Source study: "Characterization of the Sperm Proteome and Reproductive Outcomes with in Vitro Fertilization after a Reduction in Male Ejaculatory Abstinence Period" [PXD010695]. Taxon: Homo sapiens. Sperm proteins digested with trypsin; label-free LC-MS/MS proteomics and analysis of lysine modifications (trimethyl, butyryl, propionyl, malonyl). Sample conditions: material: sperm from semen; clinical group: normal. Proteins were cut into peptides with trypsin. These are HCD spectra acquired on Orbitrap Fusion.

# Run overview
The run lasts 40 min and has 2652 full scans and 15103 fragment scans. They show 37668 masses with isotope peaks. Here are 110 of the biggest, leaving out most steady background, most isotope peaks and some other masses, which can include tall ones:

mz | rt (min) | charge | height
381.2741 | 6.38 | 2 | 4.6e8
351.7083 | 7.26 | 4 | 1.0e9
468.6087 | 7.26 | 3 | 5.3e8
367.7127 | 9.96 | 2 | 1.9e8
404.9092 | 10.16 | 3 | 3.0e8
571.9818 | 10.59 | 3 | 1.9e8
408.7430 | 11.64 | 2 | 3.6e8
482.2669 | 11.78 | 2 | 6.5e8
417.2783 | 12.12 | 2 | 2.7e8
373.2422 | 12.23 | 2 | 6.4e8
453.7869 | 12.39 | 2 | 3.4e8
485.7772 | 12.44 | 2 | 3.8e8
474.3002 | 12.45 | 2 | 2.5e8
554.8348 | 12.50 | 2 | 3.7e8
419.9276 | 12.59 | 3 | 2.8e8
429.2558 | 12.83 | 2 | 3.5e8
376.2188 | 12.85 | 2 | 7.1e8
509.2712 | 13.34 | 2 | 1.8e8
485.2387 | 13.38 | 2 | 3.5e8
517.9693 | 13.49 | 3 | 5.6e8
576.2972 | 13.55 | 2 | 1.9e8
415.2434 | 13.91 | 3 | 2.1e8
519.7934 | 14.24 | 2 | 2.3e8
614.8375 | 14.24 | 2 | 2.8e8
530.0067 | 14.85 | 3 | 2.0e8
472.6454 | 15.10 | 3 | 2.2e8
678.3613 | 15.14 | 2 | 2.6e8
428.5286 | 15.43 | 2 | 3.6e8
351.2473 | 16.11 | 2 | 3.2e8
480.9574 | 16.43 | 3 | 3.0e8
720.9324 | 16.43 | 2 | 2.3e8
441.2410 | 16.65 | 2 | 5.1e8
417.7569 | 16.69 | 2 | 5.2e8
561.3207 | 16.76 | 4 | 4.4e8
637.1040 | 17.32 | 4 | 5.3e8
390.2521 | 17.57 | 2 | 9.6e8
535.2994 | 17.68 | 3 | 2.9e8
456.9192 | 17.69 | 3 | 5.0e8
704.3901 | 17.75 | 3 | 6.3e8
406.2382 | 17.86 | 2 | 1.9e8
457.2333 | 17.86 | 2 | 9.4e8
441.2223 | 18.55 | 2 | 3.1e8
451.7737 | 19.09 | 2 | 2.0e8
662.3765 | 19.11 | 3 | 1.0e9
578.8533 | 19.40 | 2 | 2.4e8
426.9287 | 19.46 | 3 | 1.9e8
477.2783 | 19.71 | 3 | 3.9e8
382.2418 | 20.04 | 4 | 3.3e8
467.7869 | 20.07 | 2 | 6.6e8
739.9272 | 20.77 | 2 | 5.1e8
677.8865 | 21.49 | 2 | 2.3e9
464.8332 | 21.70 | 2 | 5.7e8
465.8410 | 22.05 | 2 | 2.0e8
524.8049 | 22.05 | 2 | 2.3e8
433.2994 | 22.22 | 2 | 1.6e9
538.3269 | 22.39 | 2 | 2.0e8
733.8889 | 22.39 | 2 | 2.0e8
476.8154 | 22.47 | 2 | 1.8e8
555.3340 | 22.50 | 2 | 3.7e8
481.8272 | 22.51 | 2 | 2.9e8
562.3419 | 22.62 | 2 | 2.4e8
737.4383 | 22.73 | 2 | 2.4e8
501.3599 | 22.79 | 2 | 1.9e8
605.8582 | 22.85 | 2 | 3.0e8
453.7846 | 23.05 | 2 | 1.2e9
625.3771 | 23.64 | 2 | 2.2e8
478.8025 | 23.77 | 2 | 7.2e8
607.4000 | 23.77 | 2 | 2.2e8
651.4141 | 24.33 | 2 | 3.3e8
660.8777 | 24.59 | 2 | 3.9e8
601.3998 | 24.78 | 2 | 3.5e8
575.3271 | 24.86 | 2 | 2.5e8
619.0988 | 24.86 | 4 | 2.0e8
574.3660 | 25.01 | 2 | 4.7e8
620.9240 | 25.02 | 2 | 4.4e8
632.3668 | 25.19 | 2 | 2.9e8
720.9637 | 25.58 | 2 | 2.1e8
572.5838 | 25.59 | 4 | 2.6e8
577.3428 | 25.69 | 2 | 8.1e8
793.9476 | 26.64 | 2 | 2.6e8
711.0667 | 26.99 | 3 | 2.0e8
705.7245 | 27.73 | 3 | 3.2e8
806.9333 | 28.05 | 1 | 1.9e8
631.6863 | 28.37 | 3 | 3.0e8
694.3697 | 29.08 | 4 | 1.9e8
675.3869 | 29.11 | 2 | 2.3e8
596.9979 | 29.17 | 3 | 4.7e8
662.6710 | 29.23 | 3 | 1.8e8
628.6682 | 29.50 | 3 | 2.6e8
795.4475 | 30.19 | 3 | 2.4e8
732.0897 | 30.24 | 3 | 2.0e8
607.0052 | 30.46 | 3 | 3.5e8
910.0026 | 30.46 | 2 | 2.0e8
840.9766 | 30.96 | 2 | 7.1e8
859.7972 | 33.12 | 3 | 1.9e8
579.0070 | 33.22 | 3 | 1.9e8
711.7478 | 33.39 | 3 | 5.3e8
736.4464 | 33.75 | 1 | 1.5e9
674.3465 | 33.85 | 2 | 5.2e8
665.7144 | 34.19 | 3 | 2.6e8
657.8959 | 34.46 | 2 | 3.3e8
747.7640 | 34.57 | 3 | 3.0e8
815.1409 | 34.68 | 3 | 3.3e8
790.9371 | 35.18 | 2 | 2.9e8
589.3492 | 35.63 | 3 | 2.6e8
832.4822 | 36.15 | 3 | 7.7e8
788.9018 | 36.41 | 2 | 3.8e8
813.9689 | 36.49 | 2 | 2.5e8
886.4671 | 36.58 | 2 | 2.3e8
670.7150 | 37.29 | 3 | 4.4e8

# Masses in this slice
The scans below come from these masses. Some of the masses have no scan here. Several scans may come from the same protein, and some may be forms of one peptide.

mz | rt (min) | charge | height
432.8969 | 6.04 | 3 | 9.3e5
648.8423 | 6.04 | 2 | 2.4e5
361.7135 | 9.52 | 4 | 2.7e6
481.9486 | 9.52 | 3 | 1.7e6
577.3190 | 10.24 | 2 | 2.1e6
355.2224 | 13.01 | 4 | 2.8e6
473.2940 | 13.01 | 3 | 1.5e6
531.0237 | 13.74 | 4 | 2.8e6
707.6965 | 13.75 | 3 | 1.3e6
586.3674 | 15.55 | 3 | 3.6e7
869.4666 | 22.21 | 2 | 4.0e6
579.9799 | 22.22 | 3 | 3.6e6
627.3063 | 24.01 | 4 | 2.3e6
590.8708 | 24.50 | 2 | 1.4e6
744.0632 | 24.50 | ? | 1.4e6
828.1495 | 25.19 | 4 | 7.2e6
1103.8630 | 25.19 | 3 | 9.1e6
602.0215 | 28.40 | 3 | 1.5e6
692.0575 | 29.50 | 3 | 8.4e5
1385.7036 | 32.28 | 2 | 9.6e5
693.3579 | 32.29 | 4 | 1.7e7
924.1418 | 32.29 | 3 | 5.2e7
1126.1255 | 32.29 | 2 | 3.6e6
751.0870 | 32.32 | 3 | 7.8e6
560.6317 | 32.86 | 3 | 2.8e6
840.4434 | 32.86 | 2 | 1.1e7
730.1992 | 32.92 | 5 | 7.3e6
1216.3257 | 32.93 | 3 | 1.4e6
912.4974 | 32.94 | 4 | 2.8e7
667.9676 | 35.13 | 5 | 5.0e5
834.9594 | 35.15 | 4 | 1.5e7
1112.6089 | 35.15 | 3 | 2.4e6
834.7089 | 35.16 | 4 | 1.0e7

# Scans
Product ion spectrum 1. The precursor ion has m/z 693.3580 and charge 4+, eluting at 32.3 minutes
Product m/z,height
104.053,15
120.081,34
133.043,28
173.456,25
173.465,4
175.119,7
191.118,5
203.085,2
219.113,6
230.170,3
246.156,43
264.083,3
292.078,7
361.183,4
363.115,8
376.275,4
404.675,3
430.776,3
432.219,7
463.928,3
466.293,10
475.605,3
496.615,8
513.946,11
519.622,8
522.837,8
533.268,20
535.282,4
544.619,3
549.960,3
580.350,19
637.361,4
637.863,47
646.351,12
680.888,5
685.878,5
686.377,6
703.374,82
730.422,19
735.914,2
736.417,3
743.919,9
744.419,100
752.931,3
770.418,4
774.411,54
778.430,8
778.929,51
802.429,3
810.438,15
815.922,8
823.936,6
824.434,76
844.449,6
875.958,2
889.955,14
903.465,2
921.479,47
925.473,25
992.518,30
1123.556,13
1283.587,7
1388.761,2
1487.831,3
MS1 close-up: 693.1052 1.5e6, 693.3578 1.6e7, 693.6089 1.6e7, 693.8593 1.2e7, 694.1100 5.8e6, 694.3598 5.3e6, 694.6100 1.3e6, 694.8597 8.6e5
Peak identities: 104.053 [M immonium], 120.081 [F immonium], 133.043 [C(cam) immonium], 175.119 [y1], 191.118 [AF-CO internal], 203.085 [MA internal], 219.113 [AF internal], 230.170 [cleaved tag], 246.156 [y2], 264.083 [C[Carbamidomethyl]M-CO internal], 292.078 [C[Carbamidomethyl]M internal], 361.183 [y3], 363.115 [C[Carbamidomethyl]MA internal], 430.776 [b3^2], 432.219 [y4], 466.293 [b4^2], 522.837 [b5^2], 533.268 [y5], 580.350 [b6^2], 637.863 [b7^2], 646.351 [y6], 685.878 [b8-H2O^2], 686.377 [b8-NH3^2], 703.374 [y7], 744.419 [b9^2], 774.411 [y8], 815.922 [b10-NH3^2], 824.434 [b10^2], 889.955 [b11^2], 903.465 [y9-H2O], 921.479 [y9], 925.473 [b12^2], 992.518 [y10], 1123.556 [y11], 1283.587 [y12], 1388.761 [b8], 1487.831 [b9]
Shortlist:
1) [TMT6plex]-K[TMT6plex]IC[Carbamidomethyl]ALDDNVC[Carbamidomethyl]MAFAGLTADAR (0.99)

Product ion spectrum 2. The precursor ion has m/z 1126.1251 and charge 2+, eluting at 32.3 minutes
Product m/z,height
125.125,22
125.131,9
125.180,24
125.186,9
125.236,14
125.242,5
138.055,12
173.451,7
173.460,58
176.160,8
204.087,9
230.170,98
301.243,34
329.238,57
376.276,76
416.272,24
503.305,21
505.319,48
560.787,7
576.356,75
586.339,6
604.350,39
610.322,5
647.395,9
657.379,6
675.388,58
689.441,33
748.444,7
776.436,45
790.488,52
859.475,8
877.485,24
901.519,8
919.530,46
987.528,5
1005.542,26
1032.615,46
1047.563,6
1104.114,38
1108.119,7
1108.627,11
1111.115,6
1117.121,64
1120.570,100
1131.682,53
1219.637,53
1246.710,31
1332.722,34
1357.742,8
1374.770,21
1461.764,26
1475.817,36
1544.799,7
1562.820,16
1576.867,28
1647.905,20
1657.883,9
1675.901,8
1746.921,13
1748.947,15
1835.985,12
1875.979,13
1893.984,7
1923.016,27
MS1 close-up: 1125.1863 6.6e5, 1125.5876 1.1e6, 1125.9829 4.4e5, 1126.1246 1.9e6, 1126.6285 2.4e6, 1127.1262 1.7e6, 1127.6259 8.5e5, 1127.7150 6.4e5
Peak identities: 230.170 [cleaved tag], 301.243 [a1], 329.238 [b1], 376.276 [y1], 416.272 [b2], 503.305 [b3], 505.319 [y2], 576.356 [y3], 586.339 [b4-H2O], 604.350 [b4], 647.395 [a5], 657.379 [b5-H2O], 675.388 [b5], 689.441 [y4], 748.444 [a6], 776.436 [b6], 790.488 [y5], 859.475 [b7-H2O], 877.485 [b7], 901.519 [y6-H2O], 919.530 [y6], 987.528 [b8-H2O], 1005.542 [b8], 1032.615 [y7], 1117.121 [parent-H2O^2], 1120.570 [b9], 1131.682 [y8], 1219.637 [b10], 1246.710 [y9], 1332.722 [b11], 1357.742 [y10-NH3], 1374.770 [y10], 1461.764 [b12], 1475.817 [y11], 1544.799 [b13-H2O], 1562.820 [b13], 1576.867 [y12], 1647.905 [y13], 1657.883 [b14-H2O], 1675.901 [b14], 1746.921 [b15], 1748.947 [y14], 1835.985 [y15], 1875.979 [b16], 1923.016 [y16]
Shortlist:
1) [TMT6plex]-VSSTATTQDVIETLAEK[TMT6plex] (0.99)

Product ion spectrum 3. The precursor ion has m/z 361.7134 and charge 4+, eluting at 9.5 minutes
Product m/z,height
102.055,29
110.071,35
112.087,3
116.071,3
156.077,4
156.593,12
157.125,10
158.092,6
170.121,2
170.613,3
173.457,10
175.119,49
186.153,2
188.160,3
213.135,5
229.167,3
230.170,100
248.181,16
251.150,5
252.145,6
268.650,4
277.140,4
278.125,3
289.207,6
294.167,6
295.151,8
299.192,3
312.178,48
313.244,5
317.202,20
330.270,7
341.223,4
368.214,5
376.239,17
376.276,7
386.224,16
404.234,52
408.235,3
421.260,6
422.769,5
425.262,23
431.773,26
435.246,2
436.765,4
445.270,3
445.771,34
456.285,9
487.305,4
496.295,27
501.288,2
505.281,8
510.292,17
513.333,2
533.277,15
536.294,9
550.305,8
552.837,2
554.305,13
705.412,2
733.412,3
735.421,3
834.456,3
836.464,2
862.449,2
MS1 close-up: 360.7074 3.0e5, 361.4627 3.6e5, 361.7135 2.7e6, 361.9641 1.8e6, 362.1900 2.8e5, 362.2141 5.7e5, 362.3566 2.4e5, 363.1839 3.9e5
Peak identities: 102.055 [E immonium], 110.071 [H immonium], 112.087 [R-NH3 immonium], 156.593 [y2^2], 158.092 [y1-NH3], 175.119 [y1], 213.135 [y3^2], 230.170 [cleaved tag], 251.150 [LH internal], 268.650 [y4-H2O^2], 289.207 [a1], 294.167 [y2-H2O], 295.151 [y2-NH3], 312.178 [y2], 317.202 [b1], 376.239 [a2], 386.224 [b2-H2O], 404.234 [b2], 408.235 [y3-NH3], 425.262 [y3], 436.765 [b4-H2O^2], 445.771 [b4^2], 456.285 [y5^2], 487.305 [EK[TMT6plex] internal], 501.288 [b5-H2O^2], 505.281 [a3], 510.292 [b5^2], 533.277 [b3], 536.294 [y4-H2O], 554.305 [y4]
Shortlist:
1) [TMT6plex]-SSEK[TMT6plex]ELHR (0.99)

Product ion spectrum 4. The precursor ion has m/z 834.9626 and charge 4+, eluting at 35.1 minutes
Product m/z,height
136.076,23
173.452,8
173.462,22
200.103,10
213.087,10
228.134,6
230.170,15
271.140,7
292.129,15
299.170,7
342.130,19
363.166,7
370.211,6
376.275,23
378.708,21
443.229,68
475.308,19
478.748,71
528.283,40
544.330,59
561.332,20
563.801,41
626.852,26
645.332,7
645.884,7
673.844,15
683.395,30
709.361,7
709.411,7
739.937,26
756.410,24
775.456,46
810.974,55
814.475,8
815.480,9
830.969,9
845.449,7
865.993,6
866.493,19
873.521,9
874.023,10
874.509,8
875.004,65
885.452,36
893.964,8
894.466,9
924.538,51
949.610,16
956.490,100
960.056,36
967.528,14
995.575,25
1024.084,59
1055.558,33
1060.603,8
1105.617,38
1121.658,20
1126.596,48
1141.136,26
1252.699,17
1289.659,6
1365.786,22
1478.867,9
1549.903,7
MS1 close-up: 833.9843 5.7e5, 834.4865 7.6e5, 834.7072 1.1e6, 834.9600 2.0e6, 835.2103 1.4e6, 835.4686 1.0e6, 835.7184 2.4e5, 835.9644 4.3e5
Peak identities: 136.076 [Y immonium], 200.103 [QA internal], 213.087 [PD internal], 228.134 [IN internal], 230.170 [cleaved tag], 271.140 [QAA internal], 292.129 [AYG internal], 299.170 [AVQ internal], 342.130 [PDE internal], 363.166 [AYGA internal], 370.211 [AAVQ internal], 376.275 [y1], 475.308 [y4^2], 544.330 [b3], 561.332 [y6^2], 626.852 [y7^2], 683.395 [y8^2], 739.937 [y9^2], 756.410 [b5], 775.456 [y10^2], 810.974 [y11^2], 865.993 [y12-H2O^2], 866.493 [y12-NH3^2], 875.004 [y12^2], 885.452 [b6], 924.538 [y13^2], 949.610 [y4], 956.490 [b7], 960.056 [y14^2], 995.575 [y15^2], 1024.084 [y16^2], 1055.558 [b8], 1105.617 [y17^2], 1121.658 [y6], 1126.596 [b9], 1141.136 [y18^2], 1252.699 [y7], 1289.659 [b10], 1365.786 [y8], 1478.867 [y9], 1549.903 [y10]
Shortlist:
1) [TMT6plex]-SINPDEAVAYGAAVQAAILMGDK[TMT6plex]SEK[TMT6plex] selected as M+1 (0.99)

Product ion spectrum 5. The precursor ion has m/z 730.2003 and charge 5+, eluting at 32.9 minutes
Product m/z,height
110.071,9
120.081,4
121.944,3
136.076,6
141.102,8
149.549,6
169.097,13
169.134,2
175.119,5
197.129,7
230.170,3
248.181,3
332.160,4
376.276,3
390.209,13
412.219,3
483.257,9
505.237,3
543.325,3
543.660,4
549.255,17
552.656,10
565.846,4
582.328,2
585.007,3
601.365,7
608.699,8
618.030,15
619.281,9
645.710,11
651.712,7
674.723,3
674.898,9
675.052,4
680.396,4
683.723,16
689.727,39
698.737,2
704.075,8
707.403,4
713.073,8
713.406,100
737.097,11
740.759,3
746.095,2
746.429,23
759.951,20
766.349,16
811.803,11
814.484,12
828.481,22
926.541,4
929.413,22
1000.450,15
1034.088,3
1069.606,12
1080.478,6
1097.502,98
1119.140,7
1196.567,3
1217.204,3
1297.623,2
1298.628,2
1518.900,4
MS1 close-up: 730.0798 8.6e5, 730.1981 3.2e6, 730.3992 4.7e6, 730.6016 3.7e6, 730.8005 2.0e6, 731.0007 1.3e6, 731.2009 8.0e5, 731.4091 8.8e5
Peak identities: 110.071 [H immonium], 120.081 [F immonium], 136.076 [Y immonium], 141.102 [PA-CO internal], 169.097 [PA internal], 169.134 [PV-CO internal], 175.119 [y1], 197.129 [PV internal], 230.170 [cleaved tag], 332.160 [PAY internal], 390.209 [y3], 412.219 [PVTN internal], 483.257 [PVTNA internal], 505.237 [y4], 549.255 [y9^2], 552.656 [b11^3], 565.846 [b6^2], 582.328 [PVTNAV internal], 585.007 [b12^3], 601.365 [b7^2], 618.030 [b13^3], 619.281 [y5], 651.712 [b14^3], 674.898 [b8^2], 689.727 [b15^3], 713.406 [b16^3], 746.429 [b17^3], 759.951 [b10^2], 766.349 [y6], 828.481 [b11^2], 926.541 [b13^2], 929.413 [y7], 1000.450 [y8], 1034.088 [b15^2], 1069.606 [b16^2], 1080.478 [y9-NH3], 1097.502 [y9], 1119.140 [b17^2], 1196.567 [y10], 1217.204 [b19-H2O^2], 1297.623 [y11], 1298.628 [y11 13C], 1518.900 [b10]
Shortlist:
1) [TMT6plex]-LK[TMT6plex]ETAEAFLGHPVTNAVITVPAYFNDSQR (0.99)

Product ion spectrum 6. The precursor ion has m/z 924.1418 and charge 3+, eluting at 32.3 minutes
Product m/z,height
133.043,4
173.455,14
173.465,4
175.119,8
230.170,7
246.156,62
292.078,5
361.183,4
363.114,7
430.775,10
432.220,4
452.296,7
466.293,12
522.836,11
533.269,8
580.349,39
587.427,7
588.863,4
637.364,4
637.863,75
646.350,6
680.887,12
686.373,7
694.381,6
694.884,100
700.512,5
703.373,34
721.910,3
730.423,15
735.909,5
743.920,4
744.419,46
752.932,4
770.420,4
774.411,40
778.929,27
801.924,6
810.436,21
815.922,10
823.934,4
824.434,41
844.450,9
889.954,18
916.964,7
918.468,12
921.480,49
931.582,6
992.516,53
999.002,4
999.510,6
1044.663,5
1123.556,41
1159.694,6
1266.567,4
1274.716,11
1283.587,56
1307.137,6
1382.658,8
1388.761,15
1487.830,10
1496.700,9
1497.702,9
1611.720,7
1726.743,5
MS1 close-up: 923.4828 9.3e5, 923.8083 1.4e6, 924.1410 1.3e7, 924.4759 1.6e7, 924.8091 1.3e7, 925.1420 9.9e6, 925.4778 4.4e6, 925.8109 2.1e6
The same neutral mass as scan 1, at another charge and at about the same time. Recurring here: that scan's y5, y6, y7, y8, y9, y10, y11 and y12.
Peak identities: 133.043 [C(cam) immonium], 175.119 [y1], 230.170 [cleaved tag], 246.156 [y2], 292.078 [C[Carbamidomethyl]M internal], 361.183 [y3], 363.114 [C[Carbamidomethyl]MA internal], 430.775 [b3^2], 432.220 [y4], 466.293 [b4^2], 522.836 [b5^2], 533.269 [y5], 580.349 [b6^2], 587.427 [b1], 637.863 [b7^2], 646.350 [y6], 686.373 [b8-NH3^2], 694.884 [b8^2], 700.512 [b2], 703.373 [y7], 735.909 [b9-NH3^2], 744.419 [b9^2], 774.411 [y8], 815.922 [b10-NH3^2], 824.434 [b10^2], 889.954 [b11^2], 916.964 [b12-NH3^2], 918.468 [parent-NH3^3], 921.480 [y9], 931.582 [b4], 992.516 [y10], 999.002 [b13^2], 999.510 [b13^2 13C], 1044.663 [b5], 1123.556 [y11], 1159.694 [b6], 1266.567 [y12-NH3], 1274.716 [b7], 1283.587 [y12], 1382.658 [y13], 1388.761 [b8], 1487.830 [b9], 1496.700 [y14], 1497.702 [y14 13C], 1611.720 [y15], 1726.743 [y16]
Shortlist:
1) [TMT6plex]-K[TMT6plex]IC[Carbamidomethyl]ALDDNVC[Carbamidomethyl]MAFAGLTADAR (0.99)

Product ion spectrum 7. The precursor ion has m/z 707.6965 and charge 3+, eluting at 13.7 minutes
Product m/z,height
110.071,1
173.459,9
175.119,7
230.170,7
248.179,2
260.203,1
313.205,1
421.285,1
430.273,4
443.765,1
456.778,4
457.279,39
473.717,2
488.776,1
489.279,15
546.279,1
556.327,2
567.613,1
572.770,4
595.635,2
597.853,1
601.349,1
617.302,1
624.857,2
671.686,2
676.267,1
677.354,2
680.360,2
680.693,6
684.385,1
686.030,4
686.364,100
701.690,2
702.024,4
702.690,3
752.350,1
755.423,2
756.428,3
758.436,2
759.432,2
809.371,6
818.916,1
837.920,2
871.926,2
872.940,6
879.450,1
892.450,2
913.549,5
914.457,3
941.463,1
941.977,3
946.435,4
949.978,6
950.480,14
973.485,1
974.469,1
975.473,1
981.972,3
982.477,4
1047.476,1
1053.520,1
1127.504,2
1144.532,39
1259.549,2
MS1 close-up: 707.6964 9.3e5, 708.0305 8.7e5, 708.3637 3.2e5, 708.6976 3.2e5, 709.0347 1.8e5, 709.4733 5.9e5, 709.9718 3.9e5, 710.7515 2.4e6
Peak identities: 110.071 [H immonium], 175.119 [y1], 230.170 [cleaved tag], 473.717 [y8^2], 489.279 [b5^2], 572.770 [y10^2], 601.349 [AGK[TMT6plex]D internal], 686.364 [parent-CH4SO^3], 701.690 [parent-H2O^3], 702.024 [parent-NH3^3], 752.350 [y6], 809.371 [y7], 872.940 [y14^2], 913.549 [b5-CH4SO], 946.435 [y8], 1047.476 [y9], 1127.504 [y10-NH3], 1144.532 [y10], 1259.549 [y11]
Shortlist:
1) [TMT6plex]-M[Oxidation]AGK[TMT6plex]DPTHGC[Carbamidomethyl]GNFVR (0.99)

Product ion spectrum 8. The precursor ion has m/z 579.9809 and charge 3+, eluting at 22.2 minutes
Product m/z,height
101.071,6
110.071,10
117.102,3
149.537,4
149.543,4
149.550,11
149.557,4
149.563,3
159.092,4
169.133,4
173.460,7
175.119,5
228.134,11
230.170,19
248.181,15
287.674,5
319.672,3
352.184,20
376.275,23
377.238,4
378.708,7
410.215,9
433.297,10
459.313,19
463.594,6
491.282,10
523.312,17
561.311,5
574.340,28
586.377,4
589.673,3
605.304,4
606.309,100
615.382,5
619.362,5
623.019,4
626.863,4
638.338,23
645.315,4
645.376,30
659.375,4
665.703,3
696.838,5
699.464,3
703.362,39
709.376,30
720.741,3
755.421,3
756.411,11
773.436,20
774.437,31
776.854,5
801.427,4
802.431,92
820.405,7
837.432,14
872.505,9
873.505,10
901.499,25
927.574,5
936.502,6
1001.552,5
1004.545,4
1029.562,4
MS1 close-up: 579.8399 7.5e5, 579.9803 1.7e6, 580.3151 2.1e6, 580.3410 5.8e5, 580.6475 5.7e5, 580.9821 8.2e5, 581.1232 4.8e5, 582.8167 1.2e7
Peak identities: 101.071 [Q immonium], 228.134 [VQ internal], 230.170 [cleaved tag], 287.674 [y3-CH4SO^2], 319.672 [y3^2], 376.275 [y1], 377.238 [b1], 410.215 [y5-H2O^2], 459.313 [y2-CH4SO], 491.282 [b2], 523.312 [y2], 574.340 [y3-CH4SO], 606.309 [b3], 638.338 [y3], 645.376 [y4-CH4SO], 703.362 [b4], 709.376 [y4], 773.436 [y5-CH4SO], 774.437 [a5], 802.431 [b5], 820.405 [y5-NH3], 837.432 [y5], 872.505 [y6-CH4SO], 873.505 [a6], 901.499 [b6], 936.502 [y6], 1029.562 [b7]
Shortlist:
1) [TMT6plex]-FNDPVVQADM[Oxidation]K[TMT6plex] (0.99)

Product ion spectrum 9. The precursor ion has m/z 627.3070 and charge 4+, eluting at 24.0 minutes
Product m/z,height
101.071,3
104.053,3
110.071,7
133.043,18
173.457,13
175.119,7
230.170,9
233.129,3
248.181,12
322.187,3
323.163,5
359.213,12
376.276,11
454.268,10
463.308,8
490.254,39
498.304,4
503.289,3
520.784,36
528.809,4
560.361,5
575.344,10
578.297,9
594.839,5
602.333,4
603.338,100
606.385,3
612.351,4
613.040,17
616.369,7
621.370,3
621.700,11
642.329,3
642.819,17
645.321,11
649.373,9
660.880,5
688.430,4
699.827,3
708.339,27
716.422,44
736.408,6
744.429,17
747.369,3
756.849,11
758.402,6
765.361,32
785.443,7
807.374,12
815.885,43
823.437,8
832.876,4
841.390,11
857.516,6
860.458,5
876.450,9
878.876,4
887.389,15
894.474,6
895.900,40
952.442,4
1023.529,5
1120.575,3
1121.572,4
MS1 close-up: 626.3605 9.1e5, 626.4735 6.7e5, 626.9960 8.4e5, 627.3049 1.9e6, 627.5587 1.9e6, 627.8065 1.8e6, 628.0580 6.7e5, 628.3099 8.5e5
Peak identities: 101.071 [Q immonium], 104.053 [M immonium], 110.071 [H immonium], 133.043 [C(cam) immonium], 175.119 [y1], 230.170 [cleaved tag], 359.213 [b1], 490.254 [b2], 520.784 [y8^2], 575.344 [a3], 578.297 [y9^2], 603.338 [b3], 642.329 [y5], 642.819 [y10^2], 688.430 [a4], 699.827 [y11-NH3^2], 708.339 [y11^2], 716.422 [b4], 756.849 [y12-NH3^2], 765.361 [y12^2], 807.374 [y13-NH3^2], 815.885 [y13^2], 876.450 [b5], 887.389 [y14-NH3^2], 895.900 [y14^2], 952.442 [y15^2], 1023.529 [y8-NH3]
Shortlist:
1) [TMT6plex]-EMLIC[Carbamidomethyl]TNMEDLREQTHTR (0.99)

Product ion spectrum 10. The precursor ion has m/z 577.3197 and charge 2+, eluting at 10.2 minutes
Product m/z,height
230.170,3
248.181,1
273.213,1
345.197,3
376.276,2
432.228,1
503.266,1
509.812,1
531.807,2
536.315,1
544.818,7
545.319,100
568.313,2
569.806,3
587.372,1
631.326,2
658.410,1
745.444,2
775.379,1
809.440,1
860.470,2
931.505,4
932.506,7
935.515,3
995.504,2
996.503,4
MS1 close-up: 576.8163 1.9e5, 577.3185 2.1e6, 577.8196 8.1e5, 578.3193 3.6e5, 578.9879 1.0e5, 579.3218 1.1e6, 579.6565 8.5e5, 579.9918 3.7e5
Peak identities: 230.170 [cleaved tag], 345.197 [b1], 376.276 [y1], 432.228 [b2], 503.266 [b3], 545.319 [parent-CH4SO^2], 568.313 [parent-H2O^2], 587.372 [y4-CH4SO], 631.326 [b5], 658.410 [y5-CH4SO], 745.444 [y6-CH4SO], 809.440 [y6]
Shortlist:
1) [TMT6plex]-DSAGAM[Oxidation]K[TMT6plex] (0.90)

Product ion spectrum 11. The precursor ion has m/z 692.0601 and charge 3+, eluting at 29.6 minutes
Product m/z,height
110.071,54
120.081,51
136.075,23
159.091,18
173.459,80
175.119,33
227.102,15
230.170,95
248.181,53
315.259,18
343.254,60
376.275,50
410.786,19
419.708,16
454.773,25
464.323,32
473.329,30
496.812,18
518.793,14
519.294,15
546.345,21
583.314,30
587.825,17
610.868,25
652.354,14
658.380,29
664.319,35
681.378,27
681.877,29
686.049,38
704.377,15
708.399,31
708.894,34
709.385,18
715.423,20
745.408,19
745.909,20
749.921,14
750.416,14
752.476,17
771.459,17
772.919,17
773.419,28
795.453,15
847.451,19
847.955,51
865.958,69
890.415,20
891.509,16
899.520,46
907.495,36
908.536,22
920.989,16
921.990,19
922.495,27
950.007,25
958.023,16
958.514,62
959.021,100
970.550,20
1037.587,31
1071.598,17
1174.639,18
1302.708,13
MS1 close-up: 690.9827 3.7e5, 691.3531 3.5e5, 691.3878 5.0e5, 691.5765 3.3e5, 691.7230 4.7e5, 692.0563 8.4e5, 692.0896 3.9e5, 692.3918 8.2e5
Peak identities: nothing assigned
Shortlist: unassigned

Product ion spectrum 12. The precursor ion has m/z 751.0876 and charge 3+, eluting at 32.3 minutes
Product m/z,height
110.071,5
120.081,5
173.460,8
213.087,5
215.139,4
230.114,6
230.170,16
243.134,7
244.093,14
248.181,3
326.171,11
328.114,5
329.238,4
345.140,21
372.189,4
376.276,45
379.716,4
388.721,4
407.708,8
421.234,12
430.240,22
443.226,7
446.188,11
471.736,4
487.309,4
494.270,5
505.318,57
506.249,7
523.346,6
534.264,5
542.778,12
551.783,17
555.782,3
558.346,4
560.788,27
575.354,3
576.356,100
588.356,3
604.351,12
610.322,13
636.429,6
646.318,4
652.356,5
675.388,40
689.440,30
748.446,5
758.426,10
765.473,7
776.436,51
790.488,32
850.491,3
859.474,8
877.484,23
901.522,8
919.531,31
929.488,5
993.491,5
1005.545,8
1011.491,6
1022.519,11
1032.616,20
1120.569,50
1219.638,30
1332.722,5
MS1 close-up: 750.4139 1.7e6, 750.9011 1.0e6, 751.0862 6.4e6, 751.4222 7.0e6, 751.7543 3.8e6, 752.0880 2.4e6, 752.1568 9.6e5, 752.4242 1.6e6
The same neutral mass as scan 2, in a different charge state and at about the same time. Recurring here: scan 2's b11, y1, y2, y3, y4, y5, y6 and y7.
Peak identities: 215.139 [TL internal], 230.114 [TQ internal], 230.170 [cleaved tag], 243.134 [IE internal], 244.093 [QD internal], 329.238 [b1], 345.140 [TQD internal], 376.276 [y1], 446.188 [TTQD internal], 487.309 [y2-H2O], 505.318 [y2], 558.346 [y3-H2O], 576.356 [y3], 604.351 [b4], 675.388 [b5], 689.440 [y4], 748.446 [a6], 758.426 [b6-H2O], 776.436 [b6], 790.488 [y5], 859.474 [b7-H2O], 877.484 [b7], 901.522 [y6-H2O], 919.531 [y6], 1005.545 [b8], 1032.616 [y7], 1120.569 [b9], 1219.638 [b10], 1332.722 [b11]
Shortlist:
1) [TMT6plex]-VSSTATTQDVIETLAEK[TMT6plex] (0.99)

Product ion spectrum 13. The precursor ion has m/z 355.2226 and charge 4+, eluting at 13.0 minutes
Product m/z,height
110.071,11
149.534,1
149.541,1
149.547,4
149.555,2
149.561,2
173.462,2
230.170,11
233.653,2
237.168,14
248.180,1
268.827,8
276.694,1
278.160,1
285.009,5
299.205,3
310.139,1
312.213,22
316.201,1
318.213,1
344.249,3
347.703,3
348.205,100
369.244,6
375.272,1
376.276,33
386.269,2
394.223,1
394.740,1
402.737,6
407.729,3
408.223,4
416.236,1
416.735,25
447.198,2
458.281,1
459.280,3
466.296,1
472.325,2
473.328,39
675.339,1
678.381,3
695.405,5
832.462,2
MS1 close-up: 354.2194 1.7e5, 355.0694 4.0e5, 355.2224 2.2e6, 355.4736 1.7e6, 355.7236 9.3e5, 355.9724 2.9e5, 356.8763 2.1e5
Peak identities: 110.071 [H immonium], 230.170 [cleaved tag], 233.653 [b2-NH3^2], 237.168 [y2^2], 278.160 [b5^3], 310.139 [PPD internal], 348.205 [b4^2], 376.276 [y1], 386.269 [b1], 407.729 [b5-H2O^2], 408.223 [b5-NH3^2], 416.735 [b5^2], 447.198 [PPDH internal], 466.296 [b2-NH3], 473.328 [y2], 678.381 [b4-NH3], 695.405 [b4], 832.462 [b5]
Shortlist:
1) [TMT6plex]-RPPDHIPK[TMT6plex] (0.99)

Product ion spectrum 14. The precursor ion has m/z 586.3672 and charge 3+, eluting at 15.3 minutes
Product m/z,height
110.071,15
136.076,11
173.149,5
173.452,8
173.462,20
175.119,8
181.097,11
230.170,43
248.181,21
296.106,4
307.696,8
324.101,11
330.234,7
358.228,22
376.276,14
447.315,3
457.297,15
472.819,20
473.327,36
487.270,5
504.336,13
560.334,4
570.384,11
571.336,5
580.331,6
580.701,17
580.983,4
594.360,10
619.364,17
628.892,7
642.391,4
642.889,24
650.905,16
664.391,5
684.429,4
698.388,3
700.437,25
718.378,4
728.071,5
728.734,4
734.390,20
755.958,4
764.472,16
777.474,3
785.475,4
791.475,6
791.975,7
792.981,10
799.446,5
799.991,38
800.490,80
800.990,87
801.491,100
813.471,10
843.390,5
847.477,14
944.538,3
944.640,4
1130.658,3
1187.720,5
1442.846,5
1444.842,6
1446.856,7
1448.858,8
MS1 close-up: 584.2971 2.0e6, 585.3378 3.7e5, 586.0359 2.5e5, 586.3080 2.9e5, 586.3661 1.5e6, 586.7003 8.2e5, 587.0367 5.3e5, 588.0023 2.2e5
Peak identities: 230.170 [cleaved tag], 330.234 [a1], 358.228 [b1], 376.276 [y1], 457.297 [b2], 472.819 [y5^2], 473.327 [y2], 570.384 [b3], 580.701 [parent-NH3^3], 594.360 [y7^2], 642.391 [y8-NH3^2], 642.889 [b8^2], 650.905 [y8^2], 684.429 [b4], 700.437 [y9^2], 785.475 [a5], 813.471 [b5], 944.640 [y5], 1187.720 [y7]
Shortlist:
1) [TMT6plex]-QVINEGGK[TMT6plex]PK[TMT6plex] (0.99)

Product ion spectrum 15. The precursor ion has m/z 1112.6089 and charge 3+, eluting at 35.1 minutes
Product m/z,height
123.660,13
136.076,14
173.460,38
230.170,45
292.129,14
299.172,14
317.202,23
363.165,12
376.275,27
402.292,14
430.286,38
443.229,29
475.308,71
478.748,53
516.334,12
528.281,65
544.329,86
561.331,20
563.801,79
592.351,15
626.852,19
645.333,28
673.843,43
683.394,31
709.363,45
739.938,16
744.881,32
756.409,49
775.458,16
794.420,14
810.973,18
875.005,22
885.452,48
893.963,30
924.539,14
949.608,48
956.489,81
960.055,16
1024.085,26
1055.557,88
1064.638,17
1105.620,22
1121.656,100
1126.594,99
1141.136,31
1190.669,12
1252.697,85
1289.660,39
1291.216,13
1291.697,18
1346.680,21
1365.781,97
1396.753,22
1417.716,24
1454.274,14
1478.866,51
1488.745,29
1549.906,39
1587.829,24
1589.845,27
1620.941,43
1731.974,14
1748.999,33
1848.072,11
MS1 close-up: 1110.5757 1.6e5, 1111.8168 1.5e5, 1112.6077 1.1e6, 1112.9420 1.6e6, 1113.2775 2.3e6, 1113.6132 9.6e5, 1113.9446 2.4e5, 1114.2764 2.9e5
Peak identities: 136.076 [Y immonium], 230.170 [cleaved tag], 292.129 [AYG internal], 299.172 [AVQ internal], 317.202 [b1], 363.165 [AYGA internal], 376.275 [y1], 402.292 [a2], 430.286 [b2], 475.308 [y4^2], 516.334 [a3], 544.329 [b3], 561.331 [y6^2], 592.351 [y3], 626.852 [y7^2], 683.394 [y8^2], 739.938 [y9^2], 756.409 [b5], 775.458 [y10^2], 810.973 [y11^2], 875.005 [y12^2], 885.452 [b6], 924.539 [y13^2], 949.608 [y4], 956.489 [b7], 960.055 [y14^2], 1024.085 [y16^2], 1055.557 [b8], 1064.638 [y5], 1105.620 [y17^2], 1121.656 [y6], 1126.594 [b9], 1141.136 [y18^2], 1190.669 [y19^2], 1252.697 [y7], 1289.660 [b10], 1346.680 [b11], 1365.781 [y8], 1396.753 [y23^2], 1417.716 [b12], 1478.866 [y9], 1488.745 [b13], 1549.906 [y10], 1587.829 [b14], 1620.941 [y11], 1731.974 [y12-NH3], 1748.999 [y12], 1848.072 [y13]
Shortlist:
1) [TMT6plex]-SINPDEAVAYGAAVQAAILMGDK[TMT6plex]SEK[TMT6plex] (0.99)

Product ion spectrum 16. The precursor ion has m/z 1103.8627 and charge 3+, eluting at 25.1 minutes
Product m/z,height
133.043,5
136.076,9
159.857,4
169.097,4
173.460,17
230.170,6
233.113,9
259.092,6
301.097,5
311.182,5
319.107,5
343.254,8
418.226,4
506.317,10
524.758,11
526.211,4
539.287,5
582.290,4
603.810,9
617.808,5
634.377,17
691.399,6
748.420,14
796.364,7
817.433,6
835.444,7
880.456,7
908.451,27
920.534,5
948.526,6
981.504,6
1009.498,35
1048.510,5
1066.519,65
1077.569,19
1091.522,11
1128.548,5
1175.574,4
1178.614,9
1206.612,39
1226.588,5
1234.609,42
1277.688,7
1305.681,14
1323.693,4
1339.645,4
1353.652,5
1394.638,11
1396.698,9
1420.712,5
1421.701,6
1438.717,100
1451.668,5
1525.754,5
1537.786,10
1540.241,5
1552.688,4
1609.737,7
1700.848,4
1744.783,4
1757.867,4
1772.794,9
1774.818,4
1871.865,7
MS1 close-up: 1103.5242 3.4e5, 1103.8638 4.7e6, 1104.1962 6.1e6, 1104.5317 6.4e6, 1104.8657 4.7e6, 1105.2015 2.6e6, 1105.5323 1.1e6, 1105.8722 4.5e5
Peak identities: 133.043 [C(cam) immonium], 136.076 [Y immonium], 169.097 [PA internal], 230.170 [cleaved tag], 233.113 [y2], 259.092 [EE internal], 301.097 [GC[Carbamidomethyl]T-H2O internal], 311.182 [PGR internal], 319.107 [GC[Carbamidomethyl]T internal], 343.254 [b1], 506.317 [b2], 634.377 [b3], 691.399 [b4], 748.420 [b5], 880.456 [a6], 908.451 [b6], 981.504 [a7], 1009.498 [b7], 1048.510 [b8-H2O], 1066.519 [b8], 1091.522 [b19^2], 1128.548 [y11], 1175.574 [b21^2], 1206.612 [a10], 1234.609 [b10], 1353.652 [b25^2], 1394.638 [b11], 1420.712 [y14-H2O], 1421.701 [y14-NH3], 1438.717 [y14], 1451.668 [b12], 1537.786 [y15], 1609.737 [b14], 1700.848 [y16], 1757.867 [y17], 1772.794 [b15], 1871.865 [b16]
Shortlist:
1) [TMT6plex]-LYQGGC[Carbamidomethyl]TGPAC[Carbamidomethyl]GTGYVPGRPATGPTIEEVD (0.99)

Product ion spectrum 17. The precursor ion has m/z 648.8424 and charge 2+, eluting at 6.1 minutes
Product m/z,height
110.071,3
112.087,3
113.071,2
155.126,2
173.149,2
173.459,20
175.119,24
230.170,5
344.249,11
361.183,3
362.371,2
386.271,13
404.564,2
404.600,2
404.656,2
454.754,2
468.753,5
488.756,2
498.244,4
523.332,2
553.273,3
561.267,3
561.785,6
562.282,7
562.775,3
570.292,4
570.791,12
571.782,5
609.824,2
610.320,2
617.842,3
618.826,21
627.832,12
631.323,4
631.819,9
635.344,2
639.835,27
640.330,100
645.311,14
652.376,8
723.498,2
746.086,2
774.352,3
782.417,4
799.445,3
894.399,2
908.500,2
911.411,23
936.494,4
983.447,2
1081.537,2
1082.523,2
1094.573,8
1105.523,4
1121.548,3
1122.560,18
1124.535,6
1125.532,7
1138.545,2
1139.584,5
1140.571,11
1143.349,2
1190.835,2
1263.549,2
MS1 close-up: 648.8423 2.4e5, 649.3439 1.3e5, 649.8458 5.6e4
Peak identities: 110.071 [H immonium], 112.087 [R-NH3 immonium], 175.119 [y1], 230.170 [cleaved tag], 361.183 [y3], 386.271 [b1], 468.753 [b5^2], 488.756 [b6-NH3^2], 498.244 [y4], 523.332 [b2], 553.273 [b7-NH3^2], 561.785 [b7^2], 562.282 [b7^2 13C], 635.344 [b3-NH3], 639.835 [parent-H2O^2], 640.330 [parent-NH3^2], 645.311 [y5], 652.376 [b3], 774.352 [y6], 782.417 [b4-NH3], 799.445 [b4], 908.500 [a5], 911.411 [y7], 936.494 [b5], 1094.573 [a7], 1122.560 [b7]
Shortlist:
1) [TMT6plex]-RHEFHGER (0.99)

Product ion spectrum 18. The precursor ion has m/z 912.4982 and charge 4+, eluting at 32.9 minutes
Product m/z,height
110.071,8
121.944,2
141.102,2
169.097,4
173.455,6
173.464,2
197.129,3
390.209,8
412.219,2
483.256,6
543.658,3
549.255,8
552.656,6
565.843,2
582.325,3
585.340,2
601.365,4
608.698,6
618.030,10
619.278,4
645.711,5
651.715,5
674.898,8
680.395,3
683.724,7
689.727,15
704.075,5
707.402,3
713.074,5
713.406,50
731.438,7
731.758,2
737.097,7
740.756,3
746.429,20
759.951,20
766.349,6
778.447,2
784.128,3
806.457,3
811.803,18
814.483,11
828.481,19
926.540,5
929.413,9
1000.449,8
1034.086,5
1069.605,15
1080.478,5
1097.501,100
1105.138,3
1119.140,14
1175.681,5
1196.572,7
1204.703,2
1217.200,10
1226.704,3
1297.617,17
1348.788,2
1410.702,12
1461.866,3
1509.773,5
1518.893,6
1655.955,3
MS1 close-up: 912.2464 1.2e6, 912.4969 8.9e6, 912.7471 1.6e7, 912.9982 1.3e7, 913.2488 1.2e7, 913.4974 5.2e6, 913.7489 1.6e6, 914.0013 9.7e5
Same neutral mass as scan 5, at another charge and at about the same time. The peaks in common include that scan's y5, y6, y7, y8, y9, y9^2, y10 and y11.
Peak identities: 110.071 [H immonium], 141.102 [PA-CO internal], 169.097 [PA internal], 197.129 [PV internal], 390.209 [y3], 412.219 [PVTN internal], 483.256 [PVTNA internal], 549.255 [y9^2], 552.656 [b11^3], 565.843 [b6^2], 582.325 [PVTNAV internal], 601.365 [b7^2], 618.030 [b13^3], 619.278 [y5], 651.715 [b14^3], 674.898 [b8^2], 689.727 [b15^3], 713.406 [b16^3], 731.438 [b9^2], 746.429 [b17^3], 759.951 [b10^2], 766.349 [y6], 784.128 [b18^3], 828.481 [b11^2], 926.540 [b13^2], 929.413 [y7], 1000.449 [y8], 1034.086 [b15^2], 1069.605 [b16^2], 1080.478 [y9-NH3], 1097.501 [y9], 1119.140 [b17^2], 1175.681 [b18^2], 1196.572 [y10], 1217.200 [b19-H2O^2], 1297.617 [y11], 1348.788 [b8], 1410.702 [y12], 1461.866 [b9], 1509.773 [y13], 1518.893 [b10], 1655.955 [b11]
Shortlist:
1) [TMT6plex]-LK[TMT6plex]ETAEAFLGHPVTNAVITVPAYFNDSQR (0.99)

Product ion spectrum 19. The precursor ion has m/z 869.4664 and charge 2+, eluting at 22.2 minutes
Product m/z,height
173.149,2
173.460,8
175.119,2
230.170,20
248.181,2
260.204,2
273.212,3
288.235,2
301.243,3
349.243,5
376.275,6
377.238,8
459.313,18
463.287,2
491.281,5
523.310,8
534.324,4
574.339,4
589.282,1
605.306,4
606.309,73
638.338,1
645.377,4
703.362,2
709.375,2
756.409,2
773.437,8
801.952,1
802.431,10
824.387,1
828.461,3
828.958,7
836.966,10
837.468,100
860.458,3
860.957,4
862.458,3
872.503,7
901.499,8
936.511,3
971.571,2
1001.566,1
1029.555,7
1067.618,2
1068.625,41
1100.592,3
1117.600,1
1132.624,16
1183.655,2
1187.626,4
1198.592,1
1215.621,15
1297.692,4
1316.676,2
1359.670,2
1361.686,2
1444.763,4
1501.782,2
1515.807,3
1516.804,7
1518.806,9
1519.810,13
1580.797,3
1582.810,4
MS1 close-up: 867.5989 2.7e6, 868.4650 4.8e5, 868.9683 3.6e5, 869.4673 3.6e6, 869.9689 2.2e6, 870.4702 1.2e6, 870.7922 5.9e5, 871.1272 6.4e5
The same neutral mass as scan 8, at another charge and at about the same time. Shared peaks include that scan's b4, b5, b6, b7, y1, y2, y3 and y4.
Peak identities: 230.170 [cleaved tag], 349.243 [a1], 376.275 [y1], 377.238 [b1], 459.313 [y2-CH4SO], 463.287 [a2], 491.281 [b2], 523.310 [y2], 574.339 [y3-CH4SO], 589.282 [b3-NH3], 606.309 [b3], 638.338 [y3], 645.377 [y4-CH4SO], 703.362 [b4], 709.375 [y4], 773.437 [y5-CH4SO], 802.431 [b5], 837.468 [parent-CH4SO^2], 860.458 [parent-H2O^2], 860.957 [parent-NH3^2], 872.503 [y6-CH4SO], 901.499 [b6], 971.571 [y7-CH4SO], 1001.566 [a7], 1029.555 [b7], 1068.625 [y8-CH4SO], 1100.592 [b8], 1132.624 [y8], 1183.655 [y9-CH4SO], 1187.626 [a9], 1198.592 [b9-NH3], 1215.621 [b9], 1297.692 [y10-CH4SO], 1361.686 [y10]
Shortlist:
1) [TMT6plex]-FNDPVVQADM[Oxidation]K[TMT6plex] (0.99)

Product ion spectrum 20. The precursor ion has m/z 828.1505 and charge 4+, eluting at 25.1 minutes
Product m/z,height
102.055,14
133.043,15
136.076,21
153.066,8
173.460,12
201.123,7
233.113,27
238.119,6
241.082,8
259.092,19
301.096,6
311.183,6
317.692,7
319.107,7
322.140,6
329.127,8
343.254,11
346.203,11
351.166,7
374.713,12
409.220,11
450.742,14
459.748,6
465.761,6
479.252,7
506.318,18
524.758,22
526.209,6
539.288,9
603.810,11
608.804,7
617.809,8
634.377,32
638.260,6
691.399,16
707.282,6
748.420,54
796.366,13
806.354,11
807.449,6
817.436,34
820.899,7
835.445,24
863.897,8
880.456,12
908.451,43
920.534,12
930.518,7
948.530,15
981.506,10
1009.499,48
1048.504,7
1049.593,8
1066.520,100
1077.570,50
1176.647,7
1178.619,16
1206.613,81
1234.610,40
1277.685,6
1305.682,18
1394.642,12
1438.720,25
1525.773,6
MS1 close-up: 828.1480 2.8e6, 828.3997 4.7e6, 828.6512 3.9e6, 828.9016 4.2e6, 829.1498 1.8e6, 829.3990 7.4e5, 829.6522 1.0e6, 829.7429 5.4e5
The same neutral mass as scan 16, in a different charge state and at about the same time. The peaks in common include scan 16's b5, b6, b7, b8, b10, b11, y2 and y14.
Peak identities: 102.055 [E immonium], 133.043 [C(cam) immonium], 136.076 [Y immonium], 233.113 [y2], 241.082 [EE-H2O internal], 259.092 [EE internal], 301.096 [GC[Carbamidomethyl]T-H2O internal], 311.183 [PGR internal], 319.107 [GC[Carbamidomethyl]T internal], 322.140 [TGY internal], 329.127 [PAC[Carbamidomethyl] internal], 343.254 [b1], 506.318 [b2], 634.377 [b3], 691.399 [b4], 748.420 [b5], 880.456 [a6], 908.451 [b6], 981.506 [a7], 1009.499 [b7], 1048.504 [b8-H2O], 1066.520 [b8], 1206.613 [a10], 1234.610 [b10], 1394.642 [b11], 1438.720 [y14]
Shortlist:
1) [TMT6plex]-LYQGGC[Carbamidomethyl]TGPAC[Carbamidomethyl]GTGYVPGRPATGPTIEEVD (0.90)

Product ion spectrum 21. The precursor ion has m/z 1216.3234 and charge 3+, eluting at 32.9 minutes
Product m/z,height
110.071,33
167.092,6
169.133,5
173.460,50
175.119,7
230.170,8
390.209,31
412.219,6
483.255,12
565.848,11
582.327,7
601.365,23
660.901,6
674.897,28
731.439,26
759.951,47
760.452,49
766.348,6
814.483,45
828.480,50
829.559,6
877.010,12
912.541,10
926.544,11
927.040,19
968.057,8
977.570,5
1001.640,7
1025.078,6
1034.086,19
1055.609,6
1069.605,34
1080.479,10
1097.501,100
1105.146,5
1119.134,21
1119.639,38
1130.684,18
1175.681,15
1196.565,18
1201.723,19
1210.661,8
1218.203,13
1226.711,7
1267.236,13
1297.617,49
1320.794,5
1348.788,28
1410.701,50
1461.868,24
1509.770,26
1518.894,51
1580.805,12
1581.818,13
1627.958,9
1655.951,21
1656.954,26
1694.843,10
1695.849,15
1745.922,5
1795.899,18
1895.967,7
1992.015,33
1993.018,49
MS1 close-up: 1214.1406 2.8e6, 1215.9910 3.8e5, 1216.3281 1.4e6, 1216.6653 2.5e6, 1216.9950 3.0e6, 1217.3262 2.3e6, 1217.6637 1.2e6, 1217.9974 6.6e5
Same neutral mass as scan 18, at another charge and at about the same time. The peaks in common include scan 18's b18^2, y3, y6, y9, y10, y11, y12 and y13.
Peak identities: 110.071 [H immonium], 175.119 [y1], 230.170 [cleaved tag], 390.209 [y3], 412.219 [PVTN internal], 483.255 [PVTNA internal], 565.848 [b6^2], 582.327 [PVTNAV internal], 601.365 [b7^2], 674.897 [b8^2], 731.439 [b9^2], 759.951 [b10^2], 760.452 [b10^2 13C], 766.348 [y6], 828.480 [b11^2], 829.559 [b3], 877.010 [b12^2], 926.544 [b13^2], 927.040 [b13^2 13C], 968.057 [b14-H2O^2], 1001.640 [b5], 1025.078 [b15-H2O^2], 1034.086 [b15^2], 1069.605 [b16^2], 1080.479 [y9-NH3], 1097.501 [y9], 1119.134 [b17^2], 1119.639 [b17^2 13C], 1130.684 [b6], 1175.681 [b18^2], 1196.565 [y10], 1201.723 [b7], 1210.661 [parent-NH3^3], 1267.236 [b20-NH3^2], 1297.617 [y11], 1320.794 [a8], 1348.788 [b8], 1410.701 [y12], 1461.868 [b9], 1509.770 [y13], 1518.894 [b10], 1580.805 [y14], 1581.818 [y14 13C], 1627.958 [a11], 1655.951 [b11], 1656.954 [b11 13C], 1694.843 [y15], 1695.849 [y15 13C], 1795.899 [y16], 1992.015 [y18], 1993.018 [y18 13C]
Shortlist:
1) [TMT6plex]-LK[TMT6plex]ETAEAFLGHPVTNAVITVPAYFNDSQR (0.99)

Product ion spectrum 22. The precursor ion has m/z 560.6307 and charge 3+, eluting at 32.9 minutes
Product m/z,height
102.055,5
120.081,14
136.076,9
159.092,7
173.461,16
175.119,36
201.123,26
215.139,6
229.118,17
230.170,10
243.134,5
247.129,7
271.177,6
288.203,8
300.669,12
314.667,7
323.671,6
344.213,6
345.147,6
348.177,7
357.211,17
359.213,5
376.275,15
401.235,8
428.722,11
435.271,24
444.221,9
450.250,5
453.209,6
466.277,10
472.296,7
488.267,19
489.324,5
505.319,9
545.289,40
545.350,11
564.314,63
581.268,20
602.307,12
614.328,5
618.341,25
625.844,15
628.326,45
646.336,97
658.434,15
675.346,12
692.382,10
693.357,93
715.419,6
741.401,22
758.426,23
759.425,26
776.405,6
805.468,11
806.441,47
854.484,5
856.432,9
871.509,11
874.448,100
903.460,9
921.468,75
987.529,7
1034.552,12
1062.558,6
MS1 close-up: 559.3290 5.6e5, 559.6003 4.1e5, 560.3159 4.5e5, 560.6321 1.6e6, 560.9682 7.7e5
Peak identities: 102.055 [E immonium], 120.081 [F immonium], 175.119 [y1], 201.123 [LD-CO internal], 215.139 [TL internal], 229.118 [LD internal], 230.170 [cleaved tag], 243.134 [LE internal], 271.177 [y2-NH3], 288.203 [y2], 344.213 [b1], 401.235 [b2], 435.271 [y3], 488.267 [b3], 545.289 [b4], 564.314 [y4], 618.341 [a5], 628.326 [b5-H2O], 646.336 [b5], 675.346 [y5-H2O], 693.357 [y5], 759.425 [b6], 806.441 [y6], 856.432 [b7-H2O], 874.448 [b7], 903.460 [y7-H2O], 921.468 [y7], 987.529 [b8], 1034.552 [y8]
Shortlist:
1) [TMT6plex]-NGSGTLDLEEFLR (0.99)

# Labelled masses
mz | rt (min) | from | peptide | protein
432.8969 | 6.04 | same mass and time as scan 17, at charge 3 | [TMT6plex]-RHEFHGER | SEPTIN10
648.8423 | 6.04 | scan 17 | [TMT6plex]-RHEFHGER | SEPTIN10
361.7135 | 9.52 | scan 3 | [TMT6plex]-SSEK[TMT6plex]ELHR | SERPINA5
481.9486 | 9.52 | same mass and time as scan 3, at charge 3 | [TMT6plex]-SSEK[TMT6plex]ELHR | SERPINA5
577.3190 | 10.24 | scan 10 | [TMT6plex]-DSAGAM[Oxidation]K[TMT6plex] | SERPINA5
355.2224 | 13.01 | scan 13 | [TMT6plex]-RPPDHIPK[TMT6plex] | AFDN
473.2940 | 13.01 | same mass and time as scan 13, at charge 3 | [TMT6plex]-RPPDHIPK[TMT6plex] | AFDN
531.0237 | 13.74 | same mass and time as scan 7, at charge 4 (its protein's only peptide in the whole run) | [TMT6plex]-M[Oxidation]AGK[TMT6plex]DPTHGC[Carbamidomethyl]GNFVR | SEMA3C (rests on one peptide)
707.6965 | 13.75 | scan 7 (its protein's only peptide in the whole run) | [TMT6plex]-M[Oxidation]AGK[TMT6plex]DPTHGC[Carbamidomethyl]GNFVR | SEMA3C (rests on one peptide)
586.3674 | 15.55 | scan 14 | [TMT6plex]-QVINEGGK[TMT6plex]PK[TMT6plex] | HSPA1L
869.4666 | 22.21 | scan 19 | [TMT6plex]-FNDPVVQADM[Oxidation]K[TMT6plex] | HSPA1L
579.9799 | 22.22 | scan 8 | [TMT6plex]-FNDPVVQADM[Oxidation]K[TMT6plex] | HSPA1L
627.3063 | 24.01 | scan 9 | [TMT6plex]-EMLIC[Carbamidomethyl]TNMEDLREQTHTR | SEPTIN10
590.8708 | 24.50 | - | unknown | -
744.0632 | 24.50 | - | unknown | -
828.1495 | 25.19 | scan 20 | [TMT6plex]-LYQGGC[Carbamidomethyl]TGPAC[Carbamidomethyl]GTGYVPGRPATGPTIEEVD | HSPA1L
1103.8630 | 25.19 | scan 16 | [TMT6plex]-LYQGGC[Carbamidomethyl]TGPAC[Carbamidomethyl]GTGYVPGRPATGPTIEEVD | HSPA1L
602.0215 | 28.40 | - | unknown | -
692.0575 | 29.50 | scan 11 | unknown | -
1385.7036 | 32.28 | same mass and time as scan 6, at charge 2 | [TMT6plex]-K[TMT6plex]IC[Carbamidomethyl]ALDDNVC[Carbamidomethyl]MAFAGLTADAR | PSMA7
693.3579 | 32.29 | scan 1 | [TMT6plex]-K[TMT6plex]IC[Carbamidomethyl]ALDDNVC[Carbamidomethyl]MAFAGLTADAR | PSMA7
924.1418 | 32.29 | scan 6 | [TMT6plex]-K[TMT6plex]IC[Carbamidomethyl]ALDDNVC[Carbamidomethyl]MAFAGLTADAR | PSMA7
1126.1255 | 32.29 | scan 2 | [TMT6plex]-VSSTATTQDVIETLAEK[TMT6plex] | AFDN
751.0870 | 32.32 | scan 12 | [TMT6plex]-VSSTATTQDVIETLAEK[TMT6plex] | AFDN
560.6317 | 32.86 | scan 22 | [TMT6plex]-NGSGTLDLEEFLR | CAPS
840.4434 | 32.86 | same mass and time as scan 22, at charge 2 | [TMT6plex]-NGSGTLDLEEFLR | CAPS
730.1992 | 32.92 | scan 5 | [TMT6plex]-LK[TMT6plex]ETAEAFLGHPVTNAVITVPAYFNDSQR | HSPA1L
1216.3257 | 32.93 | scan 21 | [TMT6plex]-LK[TMT6plex]ETAEAFLGHPVTNAVITVPAYFNDSQR | HSPA1L
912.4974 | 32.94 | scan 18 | [TMT6plex]-LK[TMT6plex]ETAEAFLGHPVTNAVITVPAYFNDSQR | HSPA1L
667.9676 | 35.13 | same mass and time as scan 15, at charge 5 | [TMT6plex]-SINPDEAVAYGAAVQAAILMGDK[TMT6plex]SEK[TMT6plex] | HSPA1L
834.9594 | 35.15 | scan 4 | [TMT6plex]-SINPDEAVAYGAAVQAAILMGDK[TMT6plex]SEK[TMT6plex] selected as M+1 | HSPA1L
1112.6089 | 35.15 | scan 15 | [TMT6plex]-SINPDEAVAYGAAVQAAILMGDK[TMT6plex]SEK[TMT6plex] | HSPA1L
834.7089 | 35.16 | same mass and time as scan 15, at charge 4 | [TMT6plex]-SINPDEAVAYGAAVQAAILMGDK[TMT6plex]SEK[TMT6plex] | HSPA1L

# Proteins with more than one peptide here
- Scans 2, 12 and 13: 2 peptides of Afadin (AFDN, P55196). These scans cover residues 62-78 and 346-353 of its 1824 residues.
- Scans 3 and 10: 2 peptides of Plasma serine protease inhibitor (SERPINA5, P05154). These scans cover residues 102-109 and 164-170 of its 406 residues.
- Scans 4, 5, 8, 14, 15, 16, 18, 19, 20 and 21: 5 peptides of Heat shock 70 kDa protein 1-like (HSPA1L, P34931). These scans cover residues 80-90, 95-104, 129-157, 364-389 and 612-641 of its 641 residues.
- Scans 9 and 17: 2 peptides of Septin-10 (SEPTIN10, Q9P0V9). These scans cover residues 300-317 and 352-359 of its 454 residues.